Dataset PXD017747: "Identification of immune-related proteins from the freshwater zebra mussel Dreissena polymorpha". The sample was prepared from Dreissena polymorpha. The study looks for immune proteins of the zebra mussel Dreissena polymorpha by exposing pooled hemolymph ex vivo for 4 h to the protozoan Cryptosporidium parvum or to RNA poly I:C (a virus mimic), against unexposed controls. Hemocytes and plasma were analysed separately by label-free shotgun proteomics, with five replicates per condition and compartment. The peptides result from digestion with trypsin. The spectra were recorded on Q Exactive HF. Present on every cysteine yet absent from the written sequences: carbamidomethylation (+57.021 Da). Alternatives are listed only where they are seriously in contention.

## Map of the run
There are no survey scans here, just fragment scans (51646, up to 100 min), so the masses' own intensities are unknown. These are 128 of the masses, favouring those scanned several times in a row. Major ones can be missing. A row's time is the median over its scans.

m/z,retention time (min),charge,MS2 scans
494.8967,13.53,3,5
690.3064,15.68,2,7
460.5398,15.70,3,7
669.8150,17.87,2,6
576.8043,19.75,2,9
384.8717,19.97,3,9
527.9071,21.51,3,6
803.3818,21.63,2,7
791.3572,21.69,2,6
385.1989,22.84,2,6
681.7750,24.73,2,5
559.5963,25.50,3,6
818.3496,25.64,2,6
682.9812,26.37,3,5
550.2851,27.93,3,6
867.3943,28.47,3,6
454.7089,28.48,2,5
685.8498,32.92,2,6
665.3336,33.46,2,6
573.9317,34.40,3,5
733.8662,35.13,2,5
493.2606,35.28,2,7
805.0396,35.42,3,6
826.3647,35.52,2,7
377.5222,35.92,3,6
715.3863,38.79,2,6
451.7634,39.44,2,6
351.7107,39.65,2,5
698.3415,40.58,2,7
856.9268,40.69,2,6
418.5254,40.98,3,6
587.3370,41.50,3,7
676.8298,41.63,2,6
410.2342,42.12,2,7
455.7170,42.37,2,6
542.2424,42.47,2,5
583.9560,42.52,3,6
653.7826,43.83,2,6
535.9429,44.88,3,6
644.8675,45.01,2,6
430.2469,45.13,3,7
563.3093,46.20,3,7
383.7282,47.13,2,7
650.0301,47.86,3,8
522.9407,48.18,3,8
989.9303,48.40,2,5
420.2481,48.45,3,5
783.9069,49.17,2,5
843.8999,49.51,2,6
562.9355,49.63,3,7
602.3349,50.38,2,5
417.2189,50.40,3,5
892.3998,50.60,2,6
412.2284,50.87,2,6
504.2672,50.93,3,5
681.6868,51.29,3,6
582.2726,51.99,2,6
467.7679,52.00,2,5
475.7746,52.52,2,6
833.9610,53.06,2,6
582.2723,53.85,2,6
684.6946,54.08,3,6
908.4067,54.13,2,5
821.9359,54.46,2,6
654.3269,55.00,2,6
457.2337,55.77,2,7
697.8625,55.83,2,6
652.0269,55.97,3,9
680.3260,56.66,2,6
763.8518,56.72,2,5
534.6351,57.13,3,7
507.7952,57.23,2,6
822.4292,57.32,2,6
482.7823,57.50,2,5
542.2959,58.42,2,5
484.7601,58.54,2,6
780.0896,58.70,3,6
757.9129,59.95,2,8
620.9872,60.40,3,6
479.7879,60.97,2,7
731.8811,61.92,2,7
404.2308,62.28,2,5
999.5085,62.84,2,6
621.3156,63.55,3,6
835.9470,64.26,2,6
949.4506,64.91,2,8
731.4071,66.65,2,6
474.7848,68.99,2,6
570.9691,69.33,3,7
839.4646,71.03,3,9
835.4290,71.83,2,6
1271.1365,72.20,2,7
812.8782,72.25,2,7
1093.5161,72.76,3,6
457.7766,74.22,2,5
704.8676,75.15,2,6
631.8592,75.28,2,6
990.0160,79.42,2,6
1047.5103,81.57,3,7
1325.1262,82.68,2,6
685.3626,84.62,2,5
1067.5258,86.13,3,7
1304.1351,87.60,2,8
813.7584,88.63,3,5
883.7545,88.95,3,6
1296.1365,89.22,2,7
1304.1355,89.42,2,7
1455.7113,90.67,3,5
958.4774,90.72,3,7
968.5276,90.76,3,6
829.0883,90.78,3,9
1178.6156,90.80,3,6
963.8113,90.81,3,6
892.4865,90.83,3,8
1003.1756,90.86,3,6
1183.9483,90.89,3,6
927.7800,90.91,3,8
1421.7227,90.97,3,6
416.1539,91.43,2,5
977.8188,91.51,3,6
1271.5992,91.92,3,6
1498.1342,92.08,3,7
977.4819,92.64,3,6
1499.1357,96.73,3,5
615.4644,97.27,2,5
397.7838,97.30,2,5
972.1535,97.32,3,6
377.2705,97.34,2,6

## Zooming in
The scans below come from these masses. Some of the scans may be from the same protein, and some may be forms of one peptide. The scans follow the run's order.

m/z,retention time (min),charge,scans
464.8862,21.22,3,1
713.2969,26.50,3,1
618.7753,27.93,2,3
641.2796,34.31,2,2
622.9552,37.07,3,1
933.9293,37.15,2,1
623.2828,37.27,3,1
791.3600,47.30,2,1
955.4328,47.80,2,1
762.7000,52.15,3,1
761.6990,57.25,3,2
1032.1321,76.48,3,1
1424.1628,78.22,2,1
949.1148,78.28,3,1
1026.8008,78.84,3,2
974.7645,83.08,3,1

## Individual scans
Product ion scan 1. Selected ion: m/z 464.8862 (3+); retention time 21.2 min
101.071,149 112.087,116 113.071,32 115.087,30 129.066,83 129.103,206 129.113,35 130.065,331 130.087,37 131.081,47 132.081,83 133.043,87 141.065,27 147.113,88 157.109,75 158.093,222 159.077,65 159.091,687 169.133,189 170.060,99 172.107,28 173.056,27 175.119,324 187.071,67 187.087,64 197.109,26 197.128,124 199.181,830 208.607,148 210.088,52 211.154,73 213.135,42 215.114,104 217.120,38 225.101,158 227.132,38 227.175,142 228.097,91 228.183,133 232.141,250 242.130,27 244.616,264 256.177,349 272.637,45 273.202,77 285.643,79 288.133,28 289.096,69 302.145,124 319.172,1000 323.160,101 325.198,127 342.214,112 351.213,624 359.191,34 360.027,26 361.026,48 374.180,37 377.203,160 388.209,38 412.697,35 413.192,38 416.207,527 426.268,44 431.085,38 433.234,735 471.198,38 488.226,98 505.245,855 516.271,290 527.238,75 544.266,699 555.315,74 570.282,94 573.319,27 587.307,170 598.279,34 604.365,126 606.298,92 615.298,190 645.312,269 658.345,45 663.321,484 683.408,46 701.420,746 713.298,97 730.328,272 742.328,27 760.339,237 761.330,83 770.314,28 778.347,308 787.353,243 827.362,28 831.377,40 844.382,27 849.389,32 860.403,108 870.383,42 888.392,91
Call: RVCQADGTWSGR [almost certain, 99%]
Peak labels: immonium Q (101.071) | immonium R-NH3 (112.087) | a1 (129.113) | int(GT-CO) (131.081) | immonium C(cam) (133.043) | int(GT-H2O) (141.065) | y1-H2O (157.109) | y1-NH3 (158.093) | int(GT) (159.077) | immonium W (159.091) | int(DG) (173.056) | y1 (175.119) | int(AD) (187.071) | b3(2+) (208.607) | y2-NH3 (215.114) | a2 (228.183) | y2 (232.141) | y4-NH3(2+) (244.616) | b2 (256.177) | b4(2+) (272.637) | int(TW) (288.133) | int(CQ) (289.096) | y3-NH3 (302.145) | y3 (319.172) | y6-H2O(2+) (323.160) | a3 (388.209) | b3 (416.207) | y4-NH3 (488.226) | a4 (516.271) | b4-NH3 (527.238) | b4 (544.266) | a5 (587.307) | b5-NH3 (598.279) | y5 (606.298) | b5 (615.298) | y6-H2O (645.312) | y6 (663.321) | b6-NH3 (713.298) | b6 (730.328) | y7-H2O (760.339) | y7 (778.347) | b7 (787.353) | y8-H2O (831.377) | y8 (849.389) | a8 (860.403) | b8-H2O (870.383) | b8 (888.392)

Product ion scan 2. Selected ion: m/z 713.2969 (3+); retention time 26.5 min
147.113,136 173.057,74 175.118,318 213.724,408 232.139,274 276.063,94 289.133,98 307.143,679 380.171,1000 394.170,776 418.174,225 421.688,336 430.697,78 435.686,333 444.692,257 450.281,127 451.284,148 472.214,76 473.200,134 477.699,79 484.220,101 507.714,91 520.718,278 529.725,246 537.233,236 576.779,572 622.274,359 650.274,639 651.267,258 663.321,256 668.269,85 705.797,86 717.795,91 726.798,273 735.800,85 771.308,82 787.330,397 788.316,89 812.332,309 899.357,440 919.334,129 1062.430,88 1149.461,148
Call: CREGFHTTSYSGSMTECK [almost certain, 99%]
Peak labels: y1 (147.113) | y2-H2O (289.133) | y2 (307.143) | b6(2+) (394.170) | y3-H2O (418.174) | b7-H2O(2+) (435.686) | b7(2+) (444.692) | b9-H2O(2+) (529.725) | y4 (537.233) | a5 (622.274) | b5 (650.274) | y5 (668.269) | b13-H2O(2+) (726.798) | b13(2+) (735.800) | b6 (787.330) | y7 (812.332) | y8 (899.357) | y9 (1062.430) | y10 (1149.461)

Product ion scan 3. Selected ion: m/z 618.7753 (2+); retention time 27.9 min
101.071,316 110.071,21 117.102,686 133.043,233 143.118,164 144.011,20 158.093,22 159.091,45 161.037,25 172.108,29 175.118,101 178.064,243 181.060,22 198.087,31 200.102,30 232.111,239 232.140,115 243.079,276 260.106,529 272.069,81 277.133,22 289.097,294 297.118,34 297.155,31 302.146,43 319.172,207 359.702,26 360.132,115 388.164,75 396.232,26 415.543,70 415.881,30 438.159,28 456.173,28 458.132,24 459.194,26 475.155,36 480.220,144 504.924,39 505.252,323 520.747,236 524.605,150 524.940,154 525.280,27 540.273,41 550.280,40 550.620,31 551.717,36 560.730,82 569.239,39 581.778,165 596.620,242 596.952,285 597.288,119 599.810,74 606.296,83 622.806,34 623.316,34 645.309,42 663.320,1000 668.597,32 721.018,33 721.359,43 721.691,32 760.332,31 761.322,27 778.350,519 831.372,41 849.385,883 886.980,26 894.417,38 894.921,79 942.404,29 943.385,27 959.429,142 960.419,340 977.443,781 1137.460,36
Against scan 1, the neutral mass is about 156.10 Da lighter. The peaks in common include scan 1's y1, y2, y3, y5, y6, y7 and y8. Shifted by that mass: that scan's b3 to 260.106 (b2 here), b4 to 388.164 (b3 here).
Call: VCQADGTWSGR [almost certain, 99%]
Peak labels: immonium Q (101.071) | immonium C(cam) (133.043) | y1-NH3 (158.093) | immonium W (159.091) | int(QA-CO) (172.108) | y1 (175.118) | int(QA) (200.102) | a2 (232.111) | y2 (232.140) | b2 (260.106) | int(CQ) (289.097) | y3-NH3 (302.146) | y3 (319.172) | int(CQA) (360.132) | b3 (388.164) | y9-H2O(2+) (480.220) | y4 (505.252) | y10-NH3(2+) (560.730) | y10(2+) (569.239) | y5 (606.296) | y6-H2O (645.309) | y6 (663.320) | y7-H2O (760.332) | y7-NH3 (761.322) | y7 (778.350) | y8-H2O (831.372) | y8 (849.385) | y9-H2O (959.429) | y9-NH3 (960.419) | y9 (977.443) | y10 (1137.460)

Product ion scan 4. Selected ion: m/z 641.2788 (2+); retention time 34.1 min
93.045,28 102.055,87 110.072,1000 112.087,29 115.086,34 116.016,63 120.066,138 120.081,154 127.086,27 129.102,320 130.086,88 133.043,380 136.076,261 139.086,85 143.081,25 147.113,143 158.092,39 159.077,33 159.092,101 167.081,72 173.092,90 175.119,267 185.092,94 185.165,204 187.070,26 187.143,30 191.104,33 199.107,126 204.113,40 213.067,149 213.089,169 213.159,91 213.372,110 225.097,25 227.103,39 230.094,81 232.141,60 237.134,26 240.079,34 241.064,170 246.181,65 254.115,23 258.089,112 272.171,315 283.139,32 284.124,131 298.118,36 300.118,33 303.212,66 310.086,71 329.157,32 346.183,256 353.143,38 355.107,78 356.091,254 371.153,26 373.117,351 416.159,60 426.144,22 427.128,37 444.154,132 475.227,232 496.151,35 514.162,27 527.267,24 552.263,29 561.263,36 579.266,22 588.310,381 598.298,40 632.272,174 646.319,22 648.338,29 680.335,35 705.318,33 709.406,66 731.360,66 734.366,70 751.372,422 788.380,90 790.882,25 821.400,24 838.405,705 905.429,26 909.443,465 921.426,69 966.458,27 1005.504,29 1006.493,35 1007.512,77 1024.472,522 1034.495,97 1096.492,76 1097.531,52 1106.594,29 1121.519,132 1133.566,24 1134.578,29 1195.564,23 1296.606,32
Call: CPDASYIENGR [almost certain, 99%]
Peak labels: immonium E (102.055) | immonium R-NH3 (112.087) | a1 (133.043) | immonium Y (136.076) | y1-NH3 (158.092) | int(AS) (159.077) | y1 (175.119) | int(PD-CO) (185.092) | int(DA) (187.070) | int(PD) (213.089) | a2 (230.094) | y2 (232.141) | b2-H2O (240.079) | b2 (258.089) | int(PDA) (284.124) | y3-NH3 (329.157) | y3 (346.183) | b3-H2O (355.107) | int(PDAS) (371.153) | b3 (373.117) | a4 (416.159) | b4-H2O (426.144) | b4 (444.154) | y4 (475.227) | y10-H2O(2+) (552.263) | y10(2+) (561.263) | y5 (588.310) | precursor-H2O(2+) (632.272) | y6 (751.372) | y7 (838.405) | y8 (909.443) | y9 (1024.472) | y10 (1121.519)

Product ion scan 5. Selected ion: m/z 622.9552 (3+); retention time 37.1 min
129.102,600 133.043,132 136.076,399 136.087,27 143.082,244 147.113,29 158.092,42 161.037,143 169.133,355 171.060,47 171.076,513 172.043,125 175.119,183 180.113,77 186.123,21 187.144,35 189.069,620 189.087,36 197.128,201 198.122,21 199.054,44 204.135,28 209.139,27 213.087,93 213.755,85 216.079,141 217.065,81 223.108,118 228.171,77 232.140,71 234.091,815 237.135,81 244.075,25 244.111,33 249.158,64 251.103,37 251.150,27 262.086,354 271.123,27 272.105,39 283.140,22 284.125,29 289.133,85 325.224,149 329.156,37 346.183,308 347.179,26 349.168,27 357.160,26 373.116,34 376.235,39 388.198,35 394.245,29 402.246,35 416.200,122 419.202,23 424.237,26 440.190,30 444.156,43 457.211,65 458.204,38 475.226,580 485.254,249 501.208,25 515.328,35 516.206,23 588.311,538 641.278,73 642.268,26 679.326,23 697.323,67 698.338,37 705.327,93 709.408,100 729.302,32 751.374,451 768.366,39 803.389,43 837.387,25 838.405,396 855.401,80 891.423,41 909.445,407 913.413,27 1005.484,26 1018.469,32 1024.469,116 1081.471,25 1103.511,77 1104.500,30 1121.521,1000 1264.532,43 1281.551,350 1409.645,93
Against scan 4, this peptide measures about 585.30 Da heavier. The peaks in common include scan 4's y3, y4, y5, y6, y7, y8, y9 and y10.
Call: CTPVKCPDASYIENGR [almost certain, 99%]
Peak labels: a1 (133.043) | immonium Y (136.076) | y1-NH3 (158.092) | int(PV-CO) (169.133) | y1 (175.119) | int(PV) (197.128) | int(PD) (213.087) | int(SY-CO) (223.108) | int(VK) (228.171) | y2 (232.140) | a2 (234.091) | b2-H2O (244.075) | int(SY) (251.103) | b2 (262.086) | int(PDA) (284.125) | int(KC) (289.133) | int(PVK) (325.224) | y3-NH3 (329.156) | y3 (346.183) | int(CPD) (373.116) | int(VKC) (388.198) | int(CPDA) (444.156) | y4-H2O (457.211) | b4 (458.204) | y4 (475.226) | int(PVKC) (485.254) | y5 (588.311) | y11(2+) (641.278) | y12(2+) (705.327) | b6-NH3 (729.302) | y6 (751.374) | y14(2+) (803.389) | y7 (838.405) | y8-H2O (891.423) | y8 (909.445) | y9 (1024.469) | y10-H2O (1103.511) | y10-NH3 (1104.500) | y10 (1121.521) | y11-NH3 (1264.532) | y11 (1281.551) | y12 (1409.645)

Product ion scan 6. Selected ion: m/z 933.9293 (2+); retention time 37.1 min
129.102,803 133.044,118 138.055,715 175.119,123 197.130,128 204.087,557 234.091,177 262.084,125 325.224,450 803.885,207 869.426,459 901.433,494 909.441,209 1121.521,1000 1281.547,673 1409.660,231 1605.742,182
Same neutral mass as scan 5, in a different charge state and at about the same time. Recurring here: scan 5's b2, y1, y8, y10, y11 and y12.
Call: CTPVKCPDASYIENGR [highly likely, 90%]
Peak labels: a1 (133.044) | y1 (175.119) | int(PV) (197.130) | a2 (234.091) | b2 (262.084) | int(PVK) (325.224) | y8 (909.441) | y10 (1121.521) | y11 (1281.547) | y12 (1409.660) | y14 (1605.742)

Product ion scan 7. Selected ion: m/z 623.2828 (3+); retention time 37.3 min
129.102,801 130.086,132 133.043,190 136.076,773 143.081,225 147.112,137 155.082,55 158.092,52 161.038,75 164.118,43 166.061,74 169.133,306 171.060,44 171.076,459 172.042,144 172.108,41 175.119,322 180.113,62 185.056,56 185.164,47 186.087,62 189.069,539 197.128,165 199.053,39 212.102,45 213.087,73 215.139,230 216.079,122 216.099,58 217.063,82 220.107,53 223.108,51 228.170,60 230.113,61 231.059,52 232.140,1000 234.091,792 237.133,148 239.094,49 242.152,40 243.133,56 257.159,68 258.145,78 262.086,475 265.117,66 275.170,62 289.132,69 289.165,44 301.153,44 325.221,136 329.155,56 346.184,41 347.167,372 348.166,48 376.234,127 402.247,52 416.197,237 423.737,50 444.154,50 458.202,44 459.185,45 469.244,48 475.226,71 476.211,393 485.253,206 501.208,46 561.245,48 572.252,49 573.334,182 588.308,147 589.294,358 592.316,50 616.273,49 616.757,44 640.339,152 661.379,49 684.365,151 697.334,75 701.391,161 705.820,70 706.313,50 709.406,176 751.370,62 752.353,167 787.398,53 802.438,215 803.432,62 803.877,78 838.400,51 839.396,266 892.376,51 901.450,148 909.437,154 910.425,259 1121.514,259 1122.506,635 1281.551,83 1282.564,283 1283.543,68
Compared with scan 6, the neutral mass is about 0.98 Da heavier. The peaks in common include that scan's b2 and y1. Moved by the same mass: scan 6's y8 to 910.425, y10 to 1122.506.
Call: CTPVKCPDASYIEN(+0.98)GR [almost certain, 98%]
Peak labels: a1 (133.043) | immonium Y (136.076) | y1-NH3 (158.092) | int(PV-CO) (169.133) | y1 (175.119) | int(PV) (197.128) | int(PD) (213.087) | int(IE-CO) (215.139) | int(VK) (228.170) | y2 (232.140) | a2 (234.091) | int(IE) (243.133) | b2 (262.086) | int(KC) (289.132) | int(PVK) (325.221) | y3-H2O (329.155) | y3 (347.167) | int(CPDA) (444.154) | b4 (458.202) | y4-NH3 (459.185) | y4 (476.211) | int(PVKC) (485.253) | int(KCPD) (501.208) | y5 (589.294) | int(PVKCPD) (697.334) | y12(2+) (705.820) | y6 (752.353) | y14(2+) (803.877) | y7 (839.396) | y8 (910.425) | y10 (1122.506)

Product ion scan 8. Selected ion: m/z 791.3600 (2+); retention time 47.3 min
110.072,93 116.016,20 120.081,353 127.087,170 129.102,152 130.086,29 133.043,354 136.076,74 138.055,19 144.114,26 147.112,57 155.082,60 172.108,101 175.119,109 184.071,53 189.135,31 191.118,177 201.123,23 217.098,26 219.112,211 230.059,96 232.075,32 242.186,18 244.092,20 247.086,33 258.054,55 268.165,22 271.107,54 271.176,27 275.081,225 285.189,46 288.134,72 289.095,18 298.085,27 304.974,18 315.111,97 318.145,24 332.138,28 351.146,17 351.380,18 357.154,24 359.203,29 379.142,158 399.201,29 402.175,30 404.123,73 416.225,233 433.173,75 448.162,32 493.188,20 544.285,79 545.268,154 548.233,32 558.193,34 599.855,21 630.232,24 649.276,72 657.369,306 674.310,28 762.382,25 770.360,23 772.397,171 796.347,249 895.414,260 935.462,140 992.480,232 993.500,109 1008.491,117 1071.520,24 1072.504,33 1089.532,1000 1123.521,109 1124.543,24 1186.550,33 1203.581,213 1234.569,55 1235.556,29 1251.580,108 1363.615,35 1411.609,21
Call: FACNPGYDLQGPSR [almost certain, 99%]
Peak labels: immonium F (120.081) | int(PG-CO) (127.087) | immonium C(cam) (133.043) | immonium Y (136.076) | int(PG) (155.082) | y1 (175.119) | a2 (191.118) | b2 (219.112) | int(AC) (232.075) | int(CN-CO) (247.086) | int(CN) (275.081) | int(PGY) (318.145) | a3 (351.146) | y3 (359.203) | b3 (379.142) | y4-NH3 (399.201) | y4 (416.225) | int(PGYD) (433.173) | b4 (493.188) | y5 (544.285) | y10(2+) (545.268) | b6-NH3 (630.232) | y6 (657.369) | int(PGYDLQ) (674.310) | y7 (772.397) | y8 (935.462) | y9 (992.480) | y10-H2O (1071.520) | y10-NH3 (1072.504) | y10 (1089.532) | y11-NH3 (1186.550) | y11 (1203.581) | y12 (1363.615)

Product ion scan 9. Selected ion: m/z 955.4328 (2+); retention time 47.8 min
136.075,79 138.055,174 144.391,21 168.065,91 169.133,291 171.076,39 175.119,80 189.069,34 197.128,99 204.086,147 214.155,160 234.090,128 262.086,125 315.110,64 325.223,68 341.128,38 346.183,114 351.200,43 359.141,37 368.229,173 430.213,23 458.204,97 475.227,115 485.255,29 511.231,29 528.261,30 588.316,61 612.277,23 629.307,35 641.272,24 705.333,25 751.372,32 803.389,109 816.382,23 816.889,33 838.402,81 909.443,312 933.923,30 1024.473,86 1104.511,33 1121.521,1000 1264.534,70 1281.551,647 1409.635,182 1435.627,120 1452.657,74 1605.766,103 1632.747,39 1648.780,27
Against scan 6, the neutral mass is about 43.01 Da heavier. Recurring here: that scan's b2, y1, y8, y10 and y11. Shifted by that mass: that scan's y12 to 1452.657, y14 to 1648.780.
Call: CTPVK(+43.01)CPDASYIENGR [highly likely, 90%]
Peak labels: immonium Y (136.075) | int(PV-CO) (169.133) | y1 (175.119) | int(PV) (197.128) | a2 (234.090) | b2 (262.086) | b3-H2O (341.128) | y3 (346.183) | b3 (359.141) | int(PVK(+43.01)) (368.229) | a4 (430.213) | b4 (458.204) | y4 (475.227) | int(PVK(+43.01)C) (528.261) | y5 (588.316) | b5-NH3 (612.277) | b5 (629.307) | y11(2+) (641.272) | y6 (751.372) | y14-NH3(2+) (816.382) | y14-NH3(2+) 13C (816.889) | y7 (838.402) | y8 (909.443) | y9 (1024.473) | y10-NH3 (1104.511) | y10 (1121.521) | y11-NH3 (1264.534) | y11 (1281.551) | b12 (1435.627) | y12 (1452.657) | y14 (1648.780)

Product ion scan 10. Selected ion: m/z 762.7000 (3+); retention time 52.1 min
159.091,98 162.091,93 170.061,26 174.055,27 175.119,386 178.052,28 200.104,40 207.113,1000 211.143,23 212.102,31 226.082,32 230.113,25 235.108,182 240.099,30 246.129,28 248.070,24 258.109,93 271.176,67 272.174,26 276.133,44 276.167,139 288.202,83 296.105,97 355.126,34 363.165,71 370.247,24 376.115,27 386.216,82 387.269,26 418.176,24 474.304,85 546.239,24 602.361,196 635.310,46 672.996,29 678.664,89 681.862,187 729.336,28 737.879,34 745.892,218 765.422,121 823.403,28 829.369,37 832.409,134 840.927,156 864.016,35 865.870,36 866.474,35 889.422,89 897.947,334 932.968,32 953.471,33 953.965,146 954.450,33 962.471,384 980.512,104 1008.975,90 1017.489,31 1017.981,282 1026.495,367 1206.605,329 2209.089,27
Call: SFQENW(+3.99)QRPENTYQSVIR [highly likely, 90%]
Peak labels: immonium W (159.091) | y1 (175.119) | a2 (207.113) | int(QE-CO) (230.113) | b2 (235.108) | int(QE-H2O) (240.099) | int(QE) (258.109) | y2-NH3 (271.176) | int(FQ) (276.133) | y2 (288.202) | b3 (363.165) | y3-NH3 (370.247) | y3 (387.269) | y4 (474.304) | y5 (602.361) | y11(2+) (681.862) | y12(2+) (745.892) | y6 (765.422) | y13-NH3(2+) (832.409) | y13(2+) (840.927) | y7 (866.474) | y14-NH3(2+) (889.422) | y14(2+) (897.947) | y15-H2O(2+) (953.471) | y15-NH3(2+) (953.965) | y15(2+) (962.471) | y8 (980.512) | y16-H2O(2+) (1017.489) | y16-NH3(2+) (1017.981) | y16(2+) (1026.495) | y10 (1206.605)

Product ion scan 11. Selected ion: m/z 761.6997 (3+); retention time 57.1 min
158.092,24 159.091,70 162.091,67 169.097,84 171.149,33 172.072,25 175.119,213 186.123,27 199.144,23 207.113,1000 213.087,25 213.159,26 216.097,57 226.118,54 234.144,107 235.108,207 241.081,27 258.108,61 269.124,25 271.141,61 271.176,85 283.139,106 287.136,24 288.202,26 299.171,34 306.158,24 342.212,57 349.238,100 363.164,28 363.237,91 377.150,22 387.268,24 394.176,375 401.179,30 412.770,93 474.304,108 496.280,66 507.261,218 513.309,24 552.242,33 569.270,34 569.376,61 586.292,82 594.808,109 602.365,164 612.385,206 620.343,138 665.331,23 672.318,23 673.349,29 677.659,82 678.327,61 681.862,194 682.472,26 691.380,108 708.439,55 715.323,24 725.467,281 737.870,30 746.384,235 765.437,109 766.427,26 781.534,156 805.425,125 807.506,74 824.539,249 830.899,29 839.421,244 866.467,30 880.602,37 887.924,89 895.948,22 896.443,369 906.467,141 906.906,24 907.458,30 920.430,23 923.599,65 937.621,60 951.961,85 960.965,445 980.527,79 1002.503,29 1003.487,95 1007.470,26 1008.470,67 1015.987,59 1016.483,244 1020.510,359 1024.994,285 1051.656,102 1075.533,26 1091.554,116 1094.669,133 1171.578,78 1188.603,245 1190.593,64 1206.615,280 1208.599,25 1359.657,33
Relative to scan 10, the neutral mass is about 3.00 Da lighter. The peaks in common include that scan's y3, y4, y5, y6, y7, y8, y10 and y11(2+). Moved by the same mass, divided by the ion's charge: scan 10's y13(2+) to 839.421, y14(2+) to 896.443, y15(2+) to 960.965, y16(2+) to 1024.994.
Call: SFQENWQ(+0.98)RPENTYQSVIR [almost certain, 98%]
Peak labels: y1-NH3 (158.092) | immonium W (159.091) | y1 (175.119) | a2 (207.113) | int(VI) (213.159) | int(NT) (216.097) | b2 (235.108) | int(QE) (258.108) | y2-NH3 (271.176) | y2 (288.202) | b3 (363.164) | y3 (387.268) | y4 (474.304) | y10-H2O(2+) (594.808) | y5 (602.365) | y11-NH3(2+) (673.349) | y11(2+) (681.862) | y12-NH3(2+) (737.870) | y12(2+) (746.384) | y6 (765.437) | y13-NH3(2+) (830.899) | y13(2+) (839.421) | y7 (866.467) | y14-NH3(2+) (887.924) | y14(2+) (896.443) | y15-H2O(2+) (951.961) | y15(2+) (960.965) | y8 (980.527) | y16-H2O(2+) (1015.987) | y16-NH3(2+) (1016.483) | y16(2+) (1024.994) | y9-H2O (1091.554) | y10-H2O (1188.603) | y10 (1206.615)

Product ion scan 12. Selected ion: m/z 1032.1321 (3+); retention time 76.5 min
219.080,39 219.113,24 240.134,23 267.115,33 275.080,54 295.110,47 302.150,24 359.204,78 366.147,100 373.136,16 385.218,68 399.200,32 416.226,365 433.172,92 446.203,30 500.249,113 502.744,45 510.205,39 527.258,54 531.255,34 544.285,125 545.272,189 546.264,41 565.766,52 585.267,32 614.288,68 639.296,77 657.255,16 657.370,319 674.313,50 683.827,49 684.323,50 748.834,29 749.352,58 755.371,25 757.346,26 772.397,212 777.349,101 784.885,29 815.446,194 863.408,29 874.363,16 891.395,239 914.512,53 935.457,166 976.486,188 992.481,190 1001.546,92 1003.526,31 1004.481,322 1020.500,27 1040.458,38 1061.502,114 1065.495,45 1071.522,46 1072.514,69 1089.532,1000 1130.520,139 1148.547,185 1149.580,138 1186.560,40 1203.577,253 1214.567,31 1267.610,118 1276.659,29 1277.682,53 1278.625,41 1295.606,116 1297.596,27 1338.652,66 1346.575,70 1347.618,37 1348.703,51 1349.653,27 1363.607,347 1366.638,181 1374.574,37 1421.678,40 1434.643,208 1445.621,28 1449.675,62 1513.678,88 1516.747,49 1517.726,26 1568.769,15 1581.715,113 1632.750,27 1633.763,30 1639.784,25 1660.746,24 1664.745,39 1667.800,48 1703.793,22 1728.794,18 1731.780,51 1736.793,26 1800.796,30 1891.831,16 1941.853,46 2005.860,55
Against scan 8, this peptide measures about 1512.67 Da heavier. Shared peaks include scan 8's y6, y7, y8, y9, y10, y10(2+), y11 and y12. Moved by the same mass: scan 8's b2 to 1731.780 (b15 here), b4 to 2005.860 (b17 here).
Call: RLDDNYNIGSFAM(+15.99)FACNPGYDLQGPSR [almost certain, 99%]
Peak labels: int(AM(+15.99)) (219.080) | int(FA) (219.113) | int(M(+15.99)F-CO) (267.115) | int(CN) (275.080) | int(M(+15.99)F) (295.110) | y3 (359.204) | int(FAM(+15.99)) (366.147) | b3 (385.218) | y4-NH3 (399.200) | y4 (416.226) | int(PGYD) (433.172) | b7(2+) (446.203) | b4 (500.249) | b8(2+) (502.744) | y5-NH3 (527.258) | b9(2+) (531.255) | y5 (544.285) | y10(2+) (545.272) | b10-H2O(2+) (565.766) | b5 (614.288) | b11-H2O(2+) (639.296) | y6 (657.370) | int(PGYDLQ) (674.313) | b12(2+) (683.827) | b12(2+) 13C (684.323) | b13-NH3(2+) (748.834) | y7-NH3 (755.371) | b13(2+) (757.346) | y7 (772.397) | b6 (777.349) | a7 (863.408) | b7-NH3 (874.363) | b7 (891.395) | y8 (935.457) | a8 (976.486) | y9 (992.481) | b8 (1004.481) | b9 (1061.502) | y10-H2O (1071.522) | y10-NH3 (1072.514) | y10 (1089.532) | b10-H2O (1130.520) | y11-NH3 (1186.560) | y11 (1203.577) | a11 (1267.610) | b11 (1295.606) | a12 (1338.652) | y12-NH3 (1346.575) | y12 (1363.607) | b12 (1366.638) | y13 (1434.643) | b13-CH4SO (1449.675) | b13 (1513.678) | y14 (1581.715) | a14 (1632.750) | a14 13C (1633.763) | b14 (1660.746) | y15-CH4SO (1664.745) | a15 (1703.793) | b15 (1731.780) | b17-CH4SO (1941.853) | b17 (2005.860)

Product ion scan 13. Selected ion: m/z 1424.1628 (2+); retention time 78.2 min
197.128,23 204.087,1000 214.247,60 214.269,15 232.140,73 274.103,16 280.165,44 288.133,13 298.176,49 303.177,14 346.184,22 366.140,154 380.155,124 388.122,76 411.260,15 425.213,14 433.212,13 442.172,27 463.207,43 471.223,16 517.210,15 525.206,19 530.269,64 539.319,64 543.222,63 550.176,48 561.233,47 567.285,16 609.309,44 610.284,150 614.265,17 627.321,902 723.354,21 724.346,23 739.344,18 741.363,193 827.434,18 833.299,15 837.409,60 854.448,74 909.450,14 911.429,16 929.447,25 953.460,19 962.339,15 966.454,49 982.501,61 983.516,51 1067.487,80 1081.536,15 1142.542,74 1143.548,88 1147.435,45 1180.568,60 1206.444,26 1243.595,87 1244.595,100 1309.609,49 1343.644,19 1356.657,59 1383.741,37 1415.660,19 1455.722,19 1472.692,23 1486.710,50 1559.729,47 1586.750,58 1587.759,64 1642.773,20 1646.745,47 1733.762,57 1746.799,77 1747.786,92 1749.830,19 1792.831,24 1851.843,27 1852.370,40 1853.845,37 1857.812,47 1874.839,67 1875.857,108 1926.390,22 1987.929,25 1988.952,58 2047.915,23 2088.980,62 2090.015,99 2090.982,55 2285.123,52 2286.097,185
Call: DGTWTPVTLQCTELTCGALNPPSNGR as its M+2 isotope [highly likely, 95%]
Peak labels: int(PV) (197.128) | y2 (232.140) | b3 (274.103) | int(TPV-H2O) (280.165) | int(TW) (288.133) | int(TPV) (298.176) | y3 (346.184) | int(PVTL) (411.260) | y4 (433.212) | b4-H2O (442.172) | y5 (530.269) | int(PVTLQ) (539.319) | b5-H2O (543.222) | b5 (561.233) | y6-H2O (609.309) | y6-NH3 (610.284) | y6 (627.321) | y7-H2O (723.354) | y7-NH3 (724.346) | b7-H2O (739.344) | y7 (741.363) | y8-NH3 (837.409) | y8 (854.448) | b9-H2O (953.460) | y10 (982.501) | b10-H2O (1081.536) | y11 (1142.542) | y11 13C (1143.548) | y12 (1243.595) | y12 13C (1244.595) | y13 (1356.657) | y15 (1586.750) | y15 13C (1587.759) | y16 (1746.799) | y17-NH3 (1857.812) | y17 (1874.839) | y17 13C (1875.857) | y18 (1987.929) | y19 (2088.980) | y21 (2285.123)

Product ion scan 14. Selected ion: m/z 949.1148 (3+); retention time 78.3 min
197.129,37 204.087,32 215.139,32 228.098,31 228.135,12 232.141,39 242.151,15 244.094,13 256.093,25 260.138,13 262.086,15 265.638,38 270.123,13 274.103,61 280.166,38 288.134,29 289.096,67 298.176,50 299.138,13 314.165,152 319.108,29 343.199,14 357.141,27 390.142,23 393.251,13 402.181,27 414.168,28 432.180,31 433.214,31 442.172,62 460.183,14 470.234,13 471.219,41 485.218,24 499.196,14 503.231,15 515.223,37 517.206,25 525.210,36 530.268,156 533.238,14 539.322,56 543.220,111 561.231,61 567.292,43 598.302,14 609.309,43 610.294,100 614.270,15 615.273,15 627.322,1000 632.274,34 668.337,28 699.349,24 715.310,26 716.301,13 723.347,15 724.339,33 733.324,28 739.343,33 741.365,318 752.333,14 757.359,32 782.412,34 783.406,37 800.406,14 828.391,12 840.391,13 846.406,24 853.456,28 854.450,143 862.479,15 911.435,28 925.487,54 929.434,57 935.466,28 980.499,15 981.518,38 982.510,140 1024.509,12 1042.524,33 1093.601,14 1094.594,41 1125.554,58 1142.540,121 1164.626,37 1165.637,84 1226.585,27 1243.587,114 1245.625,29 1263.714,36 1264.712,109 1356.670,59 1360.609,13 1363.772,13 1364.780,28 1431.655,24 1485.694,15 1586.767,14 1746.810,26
Call: DGTWTPVTLQCTELTCGALNPPSNGR [almost certain, 99%]
Peak labels: int(PV) (197.129) | int(TL) (215.139) | int(LN) (228.135) | y2 (232.141) | int(LQ) (242.151) | b3-H2O (256.093) | int(TW-CO) (260.138) | int(CT) (262.086) | y5(2+) (265.638) | int(TW-H2O) (270.123) | b3 (274.103) | int(TPV-H2O) (280.166) | int(TW) (288.134) | int(QC) (289.096) | int(TPV) (298.176) | int(PSN) (299.138) | y6(2+) (314.165) | int(TCG) (319.108) | int(TLQ) (343.199) | int(QCT) (390.142) | int(LQC) (402.181) | y4 (433.214) | b4-H2O (442.172) | b4 (460.183) | int(TLQC) (503.231) | y5 (530.268) | a5 (533.238) | int(PVTLQ) (539.322) | b5-H2O (543.220) | b5 (561.231) | y6-H2O (609.309) | y6-NH3 (610.294) | y6 (627.322) | int(PVTLQC) (699.349) | y7-NH3 (724.339) | b7-H2O (739.343) | y7 (741.365) | b7 (757.359) | b8-H2O (840.391) | y8 (854.450) | y9 (925.487) | y10 (982.510) | y11 (1142.540) | y12 (1243.587) | y13 (1356.670) | y15 (1586.767)

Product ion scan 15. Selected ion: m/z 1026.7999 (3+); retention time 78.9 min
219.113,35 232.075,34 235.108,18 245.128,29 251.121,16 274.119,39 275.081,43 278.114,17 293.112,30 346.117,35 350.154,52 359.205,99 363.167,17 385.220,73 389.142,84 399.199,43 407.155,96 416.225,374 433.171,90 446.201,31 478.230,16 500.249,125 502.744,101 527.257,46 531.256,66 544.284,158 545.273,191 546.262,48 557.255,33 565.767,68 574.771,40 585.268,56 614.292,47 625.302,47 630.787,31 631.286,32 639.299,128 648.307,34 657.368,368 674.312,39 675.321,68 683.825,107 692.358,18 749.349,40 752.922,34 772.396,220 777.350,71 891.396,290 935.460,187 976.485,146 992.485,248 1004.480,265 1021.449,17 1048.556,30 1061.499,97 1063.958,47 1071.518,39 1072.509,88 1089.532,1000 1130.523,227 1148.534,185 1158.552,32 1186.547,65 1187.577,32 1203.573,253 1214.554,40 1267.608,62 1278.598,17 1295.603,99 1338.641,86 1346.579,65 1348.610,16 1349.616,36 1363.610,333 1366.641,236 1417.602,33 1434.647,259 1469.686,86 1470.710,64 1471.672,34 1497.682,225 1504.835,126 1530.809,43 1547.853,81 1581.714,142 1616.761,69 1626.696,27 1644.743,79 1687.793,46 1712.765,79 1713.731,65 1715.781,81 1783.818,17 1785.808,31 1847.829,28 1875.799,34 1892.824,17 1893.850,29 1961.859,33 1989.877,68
Relative to scan 12, the neutral mass is about 16.00 Da lighter. Shared peaks include that scan's y8, y9, y10, y10(2+), y11, y12, y13 and y14. Moved by the same mass, divided by the ion's charge: that scan's b13 to 1497.682, b13(2+) to 749.349, b14 to 1644.743, b15 to 1715.781, b17 to 1989.877.
Call: RLDDNYNIGSFAMFACNPGYDLQGPSR [almost certain, 99%]
Peak labels: int(FA) (219.113) | int(AC) (232.075) | int(SF) (235.108) | y2-NH3 (245.128) | int(CN) (275.081) | int(NY) (278.114) | int(ACN) (346.117) | int(FAM) (350.154) | y3 (359.205) | int(GSFA) (363.167) | b3 (385.220) | y4-NH3 (399.199) | y4 (416.225) | int(PGYD) (433.171) | b7(2+) (446.201) | b4 (500.249) | b8(2+) (502.744) | y5-NH3 (527.257) | b9(2+) (531.256) | y5 (544.284) | y10(2+) (545.273) | b10-H2O(2+) (565.767) | b10(2+) (574.771) | b5 (614.292) | b11-H2O(2+) (639.299) | b11(2+) (648.307) | y6 (657.368) | int(PGYDLQ) (674.312) | b12(2+) (683.825) | b13(2+) (749.349) | y7 (772.396) | b6 (777.350) | b7 (891.396) | y8 (935.460) | a8 (976.485) | y9 (992.485) | b8 (1004.480) | b9 (1061.499) | b19-NH3(2+) (1063.958) | y10-H2O (1071.518) | y10-NH3 (1072.509) | y10 (1089.532) | b10-H2O (1130.523) | b10 (1148.534) | y11-NH3 (1186.547) | y11 (1203.573) | a11 (1267.608) | b11 (1295.603) | a12 (1338.641) | y12-NH3 (1346.579) | b12-NH3 (1349.616) | y12 (1363.610) | b12 (1366.641) | y13-NH3 (1417.602) | y13 (1434.647) | a13 (1469.686) | b13 (1497.682) | y14 (1581.714) | a14 (1616.761) | b14 (1644.743) | a15 (1687.793) | y15 (1712.765) | b15 (1715.781) | a16 (1847.829) | b16 (1875.799) | a17 (1961.859) | b17 (1989.877)

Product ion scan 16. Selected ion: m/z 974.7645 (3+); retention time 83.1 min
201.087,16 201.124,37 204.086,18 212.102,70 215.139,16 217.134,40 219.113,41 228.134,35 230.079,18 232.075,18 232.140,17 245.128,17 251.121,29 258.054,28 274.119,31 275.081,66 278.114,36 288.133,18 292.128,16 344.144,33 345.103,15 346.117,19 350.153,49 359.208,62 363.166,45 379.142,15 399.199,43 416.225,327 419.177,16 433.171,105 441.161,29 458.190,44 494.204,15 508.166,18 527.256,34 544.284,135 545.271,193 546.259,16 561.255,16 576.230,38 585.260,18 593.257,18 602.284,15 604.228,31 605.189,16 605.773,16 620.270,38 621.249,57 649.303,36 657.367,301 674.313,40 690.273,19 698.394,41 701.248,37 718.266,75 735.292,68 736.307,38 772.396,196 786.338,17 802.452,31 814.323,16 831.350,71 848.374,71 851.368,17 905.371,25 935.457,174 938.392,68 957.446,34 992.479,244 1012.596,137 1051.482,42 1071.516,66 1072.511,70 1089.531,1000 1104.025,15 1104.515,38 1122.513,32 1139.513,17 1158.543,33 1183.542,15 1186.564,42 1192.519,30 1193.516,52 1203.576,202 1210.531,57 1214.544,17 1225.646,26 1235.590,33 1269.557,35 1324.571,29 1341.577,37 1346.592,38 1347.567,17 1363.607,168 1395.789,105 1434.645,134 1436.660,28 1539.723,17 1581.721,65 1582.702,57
Relative to scan 15, the neutral mass is about 156.11 Da lighter. The peaks in common include that scan's y8, y9, y10, y10(2+), y11, y12, y13 and y14. Moved by the same mass: that scan's b4 to 344.144 (b3 here), b5 to 458.190 (b4 here), b6 to 621.249 (b5 here), b7 to 735.292 (b6 here), b8 to 848.374 (b7 here).
Call: LDDNYNIGSFAMFACNPGYDLQGPSR [almost certain, 99%]
Peak labels: a2 (201.124) | int(NP) (212.102) | int(FA) (219.113) | int(NI) (228.134) | int(DN) (230.079) | int(AC) (232.075) | y2-NH3 (245.128) | int(GSF-H2O) (274.119) | int(CN) (275.081) | int(NY) (278.114) | int(GSF) (292.128) | b3 (344.144) | int(DDN) (345.103) | int(ACN) (346.117) | int(FAM) (350.153) | y3 (359.208) | int(GSFA) (363.166) | int(FAC) (379.142) | y4-NH3 (399.199) | y4 (416.225) | int(PGYD) (433.171) | b4-NH3 (441.161) | b4 (458.190) | int(DDNY) (508.166) | y5-NH3 (527.256) | y5 (544.284) | y10(2+) (545.271) | int(PGYDL) (546.259) | a5 (593.257) | y11(2+) (602.284) | b5-NH3 (604.228) | b5 (621.249) | y6 (657.367) | int(PGYDLQ) (674.313) | b6-NH3 (718.266) | b6 (735.292) | y7 (772.396) | b7-NH3 (831.350) | b7 (848.374) | y8 (935.457) | y9 (992.479) | y10-H2O (1071.516) | y10-NH3 (1072.511) | y10 (1089.531) | b10 (1139.513) | y11-NH3 (1186.564) | b11-H2O (1192.519) | b11-NH3 (1193.516) | y11 (1203.576) | b11 (1210.531) | b12 (1341.577) | y12-NH3 (1346.592) | y12 (1363.607) | y13 (1434.645) | y14 (1581.721)

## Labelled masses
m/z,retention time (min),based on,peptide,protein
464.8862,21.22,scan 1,RVCQADGTWSGR,"Sushi, von Willebrand factor type A, EGF and pentraxin domain-containing protein 1 (A0A9D4J685)"
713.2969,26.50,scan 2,CREGFHTTSYSGSMTECK,"Sushi, von Willebrand factor type A, EGF and pentraxin domain-containing protein 1 (A0A9D4J685)"
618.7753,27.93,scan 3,VCQADGTWSGR,"Sushi, von Willebrand factor type A, EGF and pentraxin domain-containing protein 1 (A0A9D4J685)"
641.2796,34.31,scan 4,CPDASYIENGR,"Sushi, von Willebrand factor type A, EGF and pentraxin domain-containing protein 1 (A0A9D4J685)"
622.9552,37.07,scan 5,CTPVKCPDASYIENGR,"Sushi, von Willebrand factor type A, EGF and pentraxin domain-containing protein 1 (A0A9D4J685)"
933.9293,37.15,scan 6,CTPVKCPDASYIENGR,"Sushi, von Willebrand factor type A, EGF and pentraxin domain-containing protein 1 (A0A9D4J685)"
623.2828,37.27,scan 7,CTPVKCPDASYIEN(+0.98)GR,"Sushi, von Willebrand factor type A, EGF and pentraxin domain-containing protein 1 (A0A9D4J685)"
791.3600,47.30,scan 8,FACNPGYDLQGPSR,"Sushi, von Willebrand factor type A, EGF and pentraxin domain-containing protein 1 (A0A9D4J685)"
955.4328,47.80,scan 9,CTPVK(+43.01)CPDASYIENGR,"Sushi, von Willebrand factor type A, EGF and pentraxin domain-containing protein 1 (A0A9D4J685)"
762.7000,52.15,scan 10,SFQENW(+3.99)QRPENTYQSVIR,"Sushi, von Willebrand factor type A, EGF and pentraxin domain-containing protein 1 (A0A9D4J685)"
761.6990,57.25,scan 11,SFQENWQ(+0.98)RPENTYQSVIR,"Sushi, von Willebrand factor type A, EGF and pentraxin domain-containing protein 1 (A0A9D4J685)"
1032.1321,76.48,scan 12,RLDDNYNIGSFAM(+15.99)FACNPGYDLQGPSR,"Sushi, von Willebrand factor type A, EGF and pentraxin domain-containing protein 1 (A0A9D4J685)"
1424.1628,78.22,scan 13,DGTWTPVTLQCTELTCGALNPPSNGR as its M+2 isotope,"Sushi, von Willebrand factor type A, EGF and pentraxin domain-containing protein 1 (A0A9D4J685)"
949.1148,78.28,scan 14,DGTWTPVTLQCTELTCGALNPPSNGR,"Sushi, von Willebrand factor type A, EGF and pentraxin domain-containing protein 1 (A0A9D4J685)"
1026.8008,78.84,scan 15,RLDDNYNIGSFAMFACNPGYDLQGPSR,"Sushi, von Willebrand factor type A, EGF and pentraxin domain-containing protein 1 (A0A9D4J685)"
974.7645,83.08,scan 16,LDDNYNIGSFAMFACNPGYDLQGPSR,"Sushi, von Willebrand factor type A, EGF and pentraxin domain-containing protein 1 (A0A9D4J685)"

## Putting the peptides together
- Scans 1, 2, 3, 4, 5, 6, 7, 8, 9, 10, 11, 12, 13, 14, 15 and 16: 10 peptides of Sushi, von Willebrand factor type A, EGF and pentraxin domain-containing protein 1 (DPMN_153624, A0A9D4J685). These scans cover residues 51-121, 138-171 and 188-199 of its 1313 residues.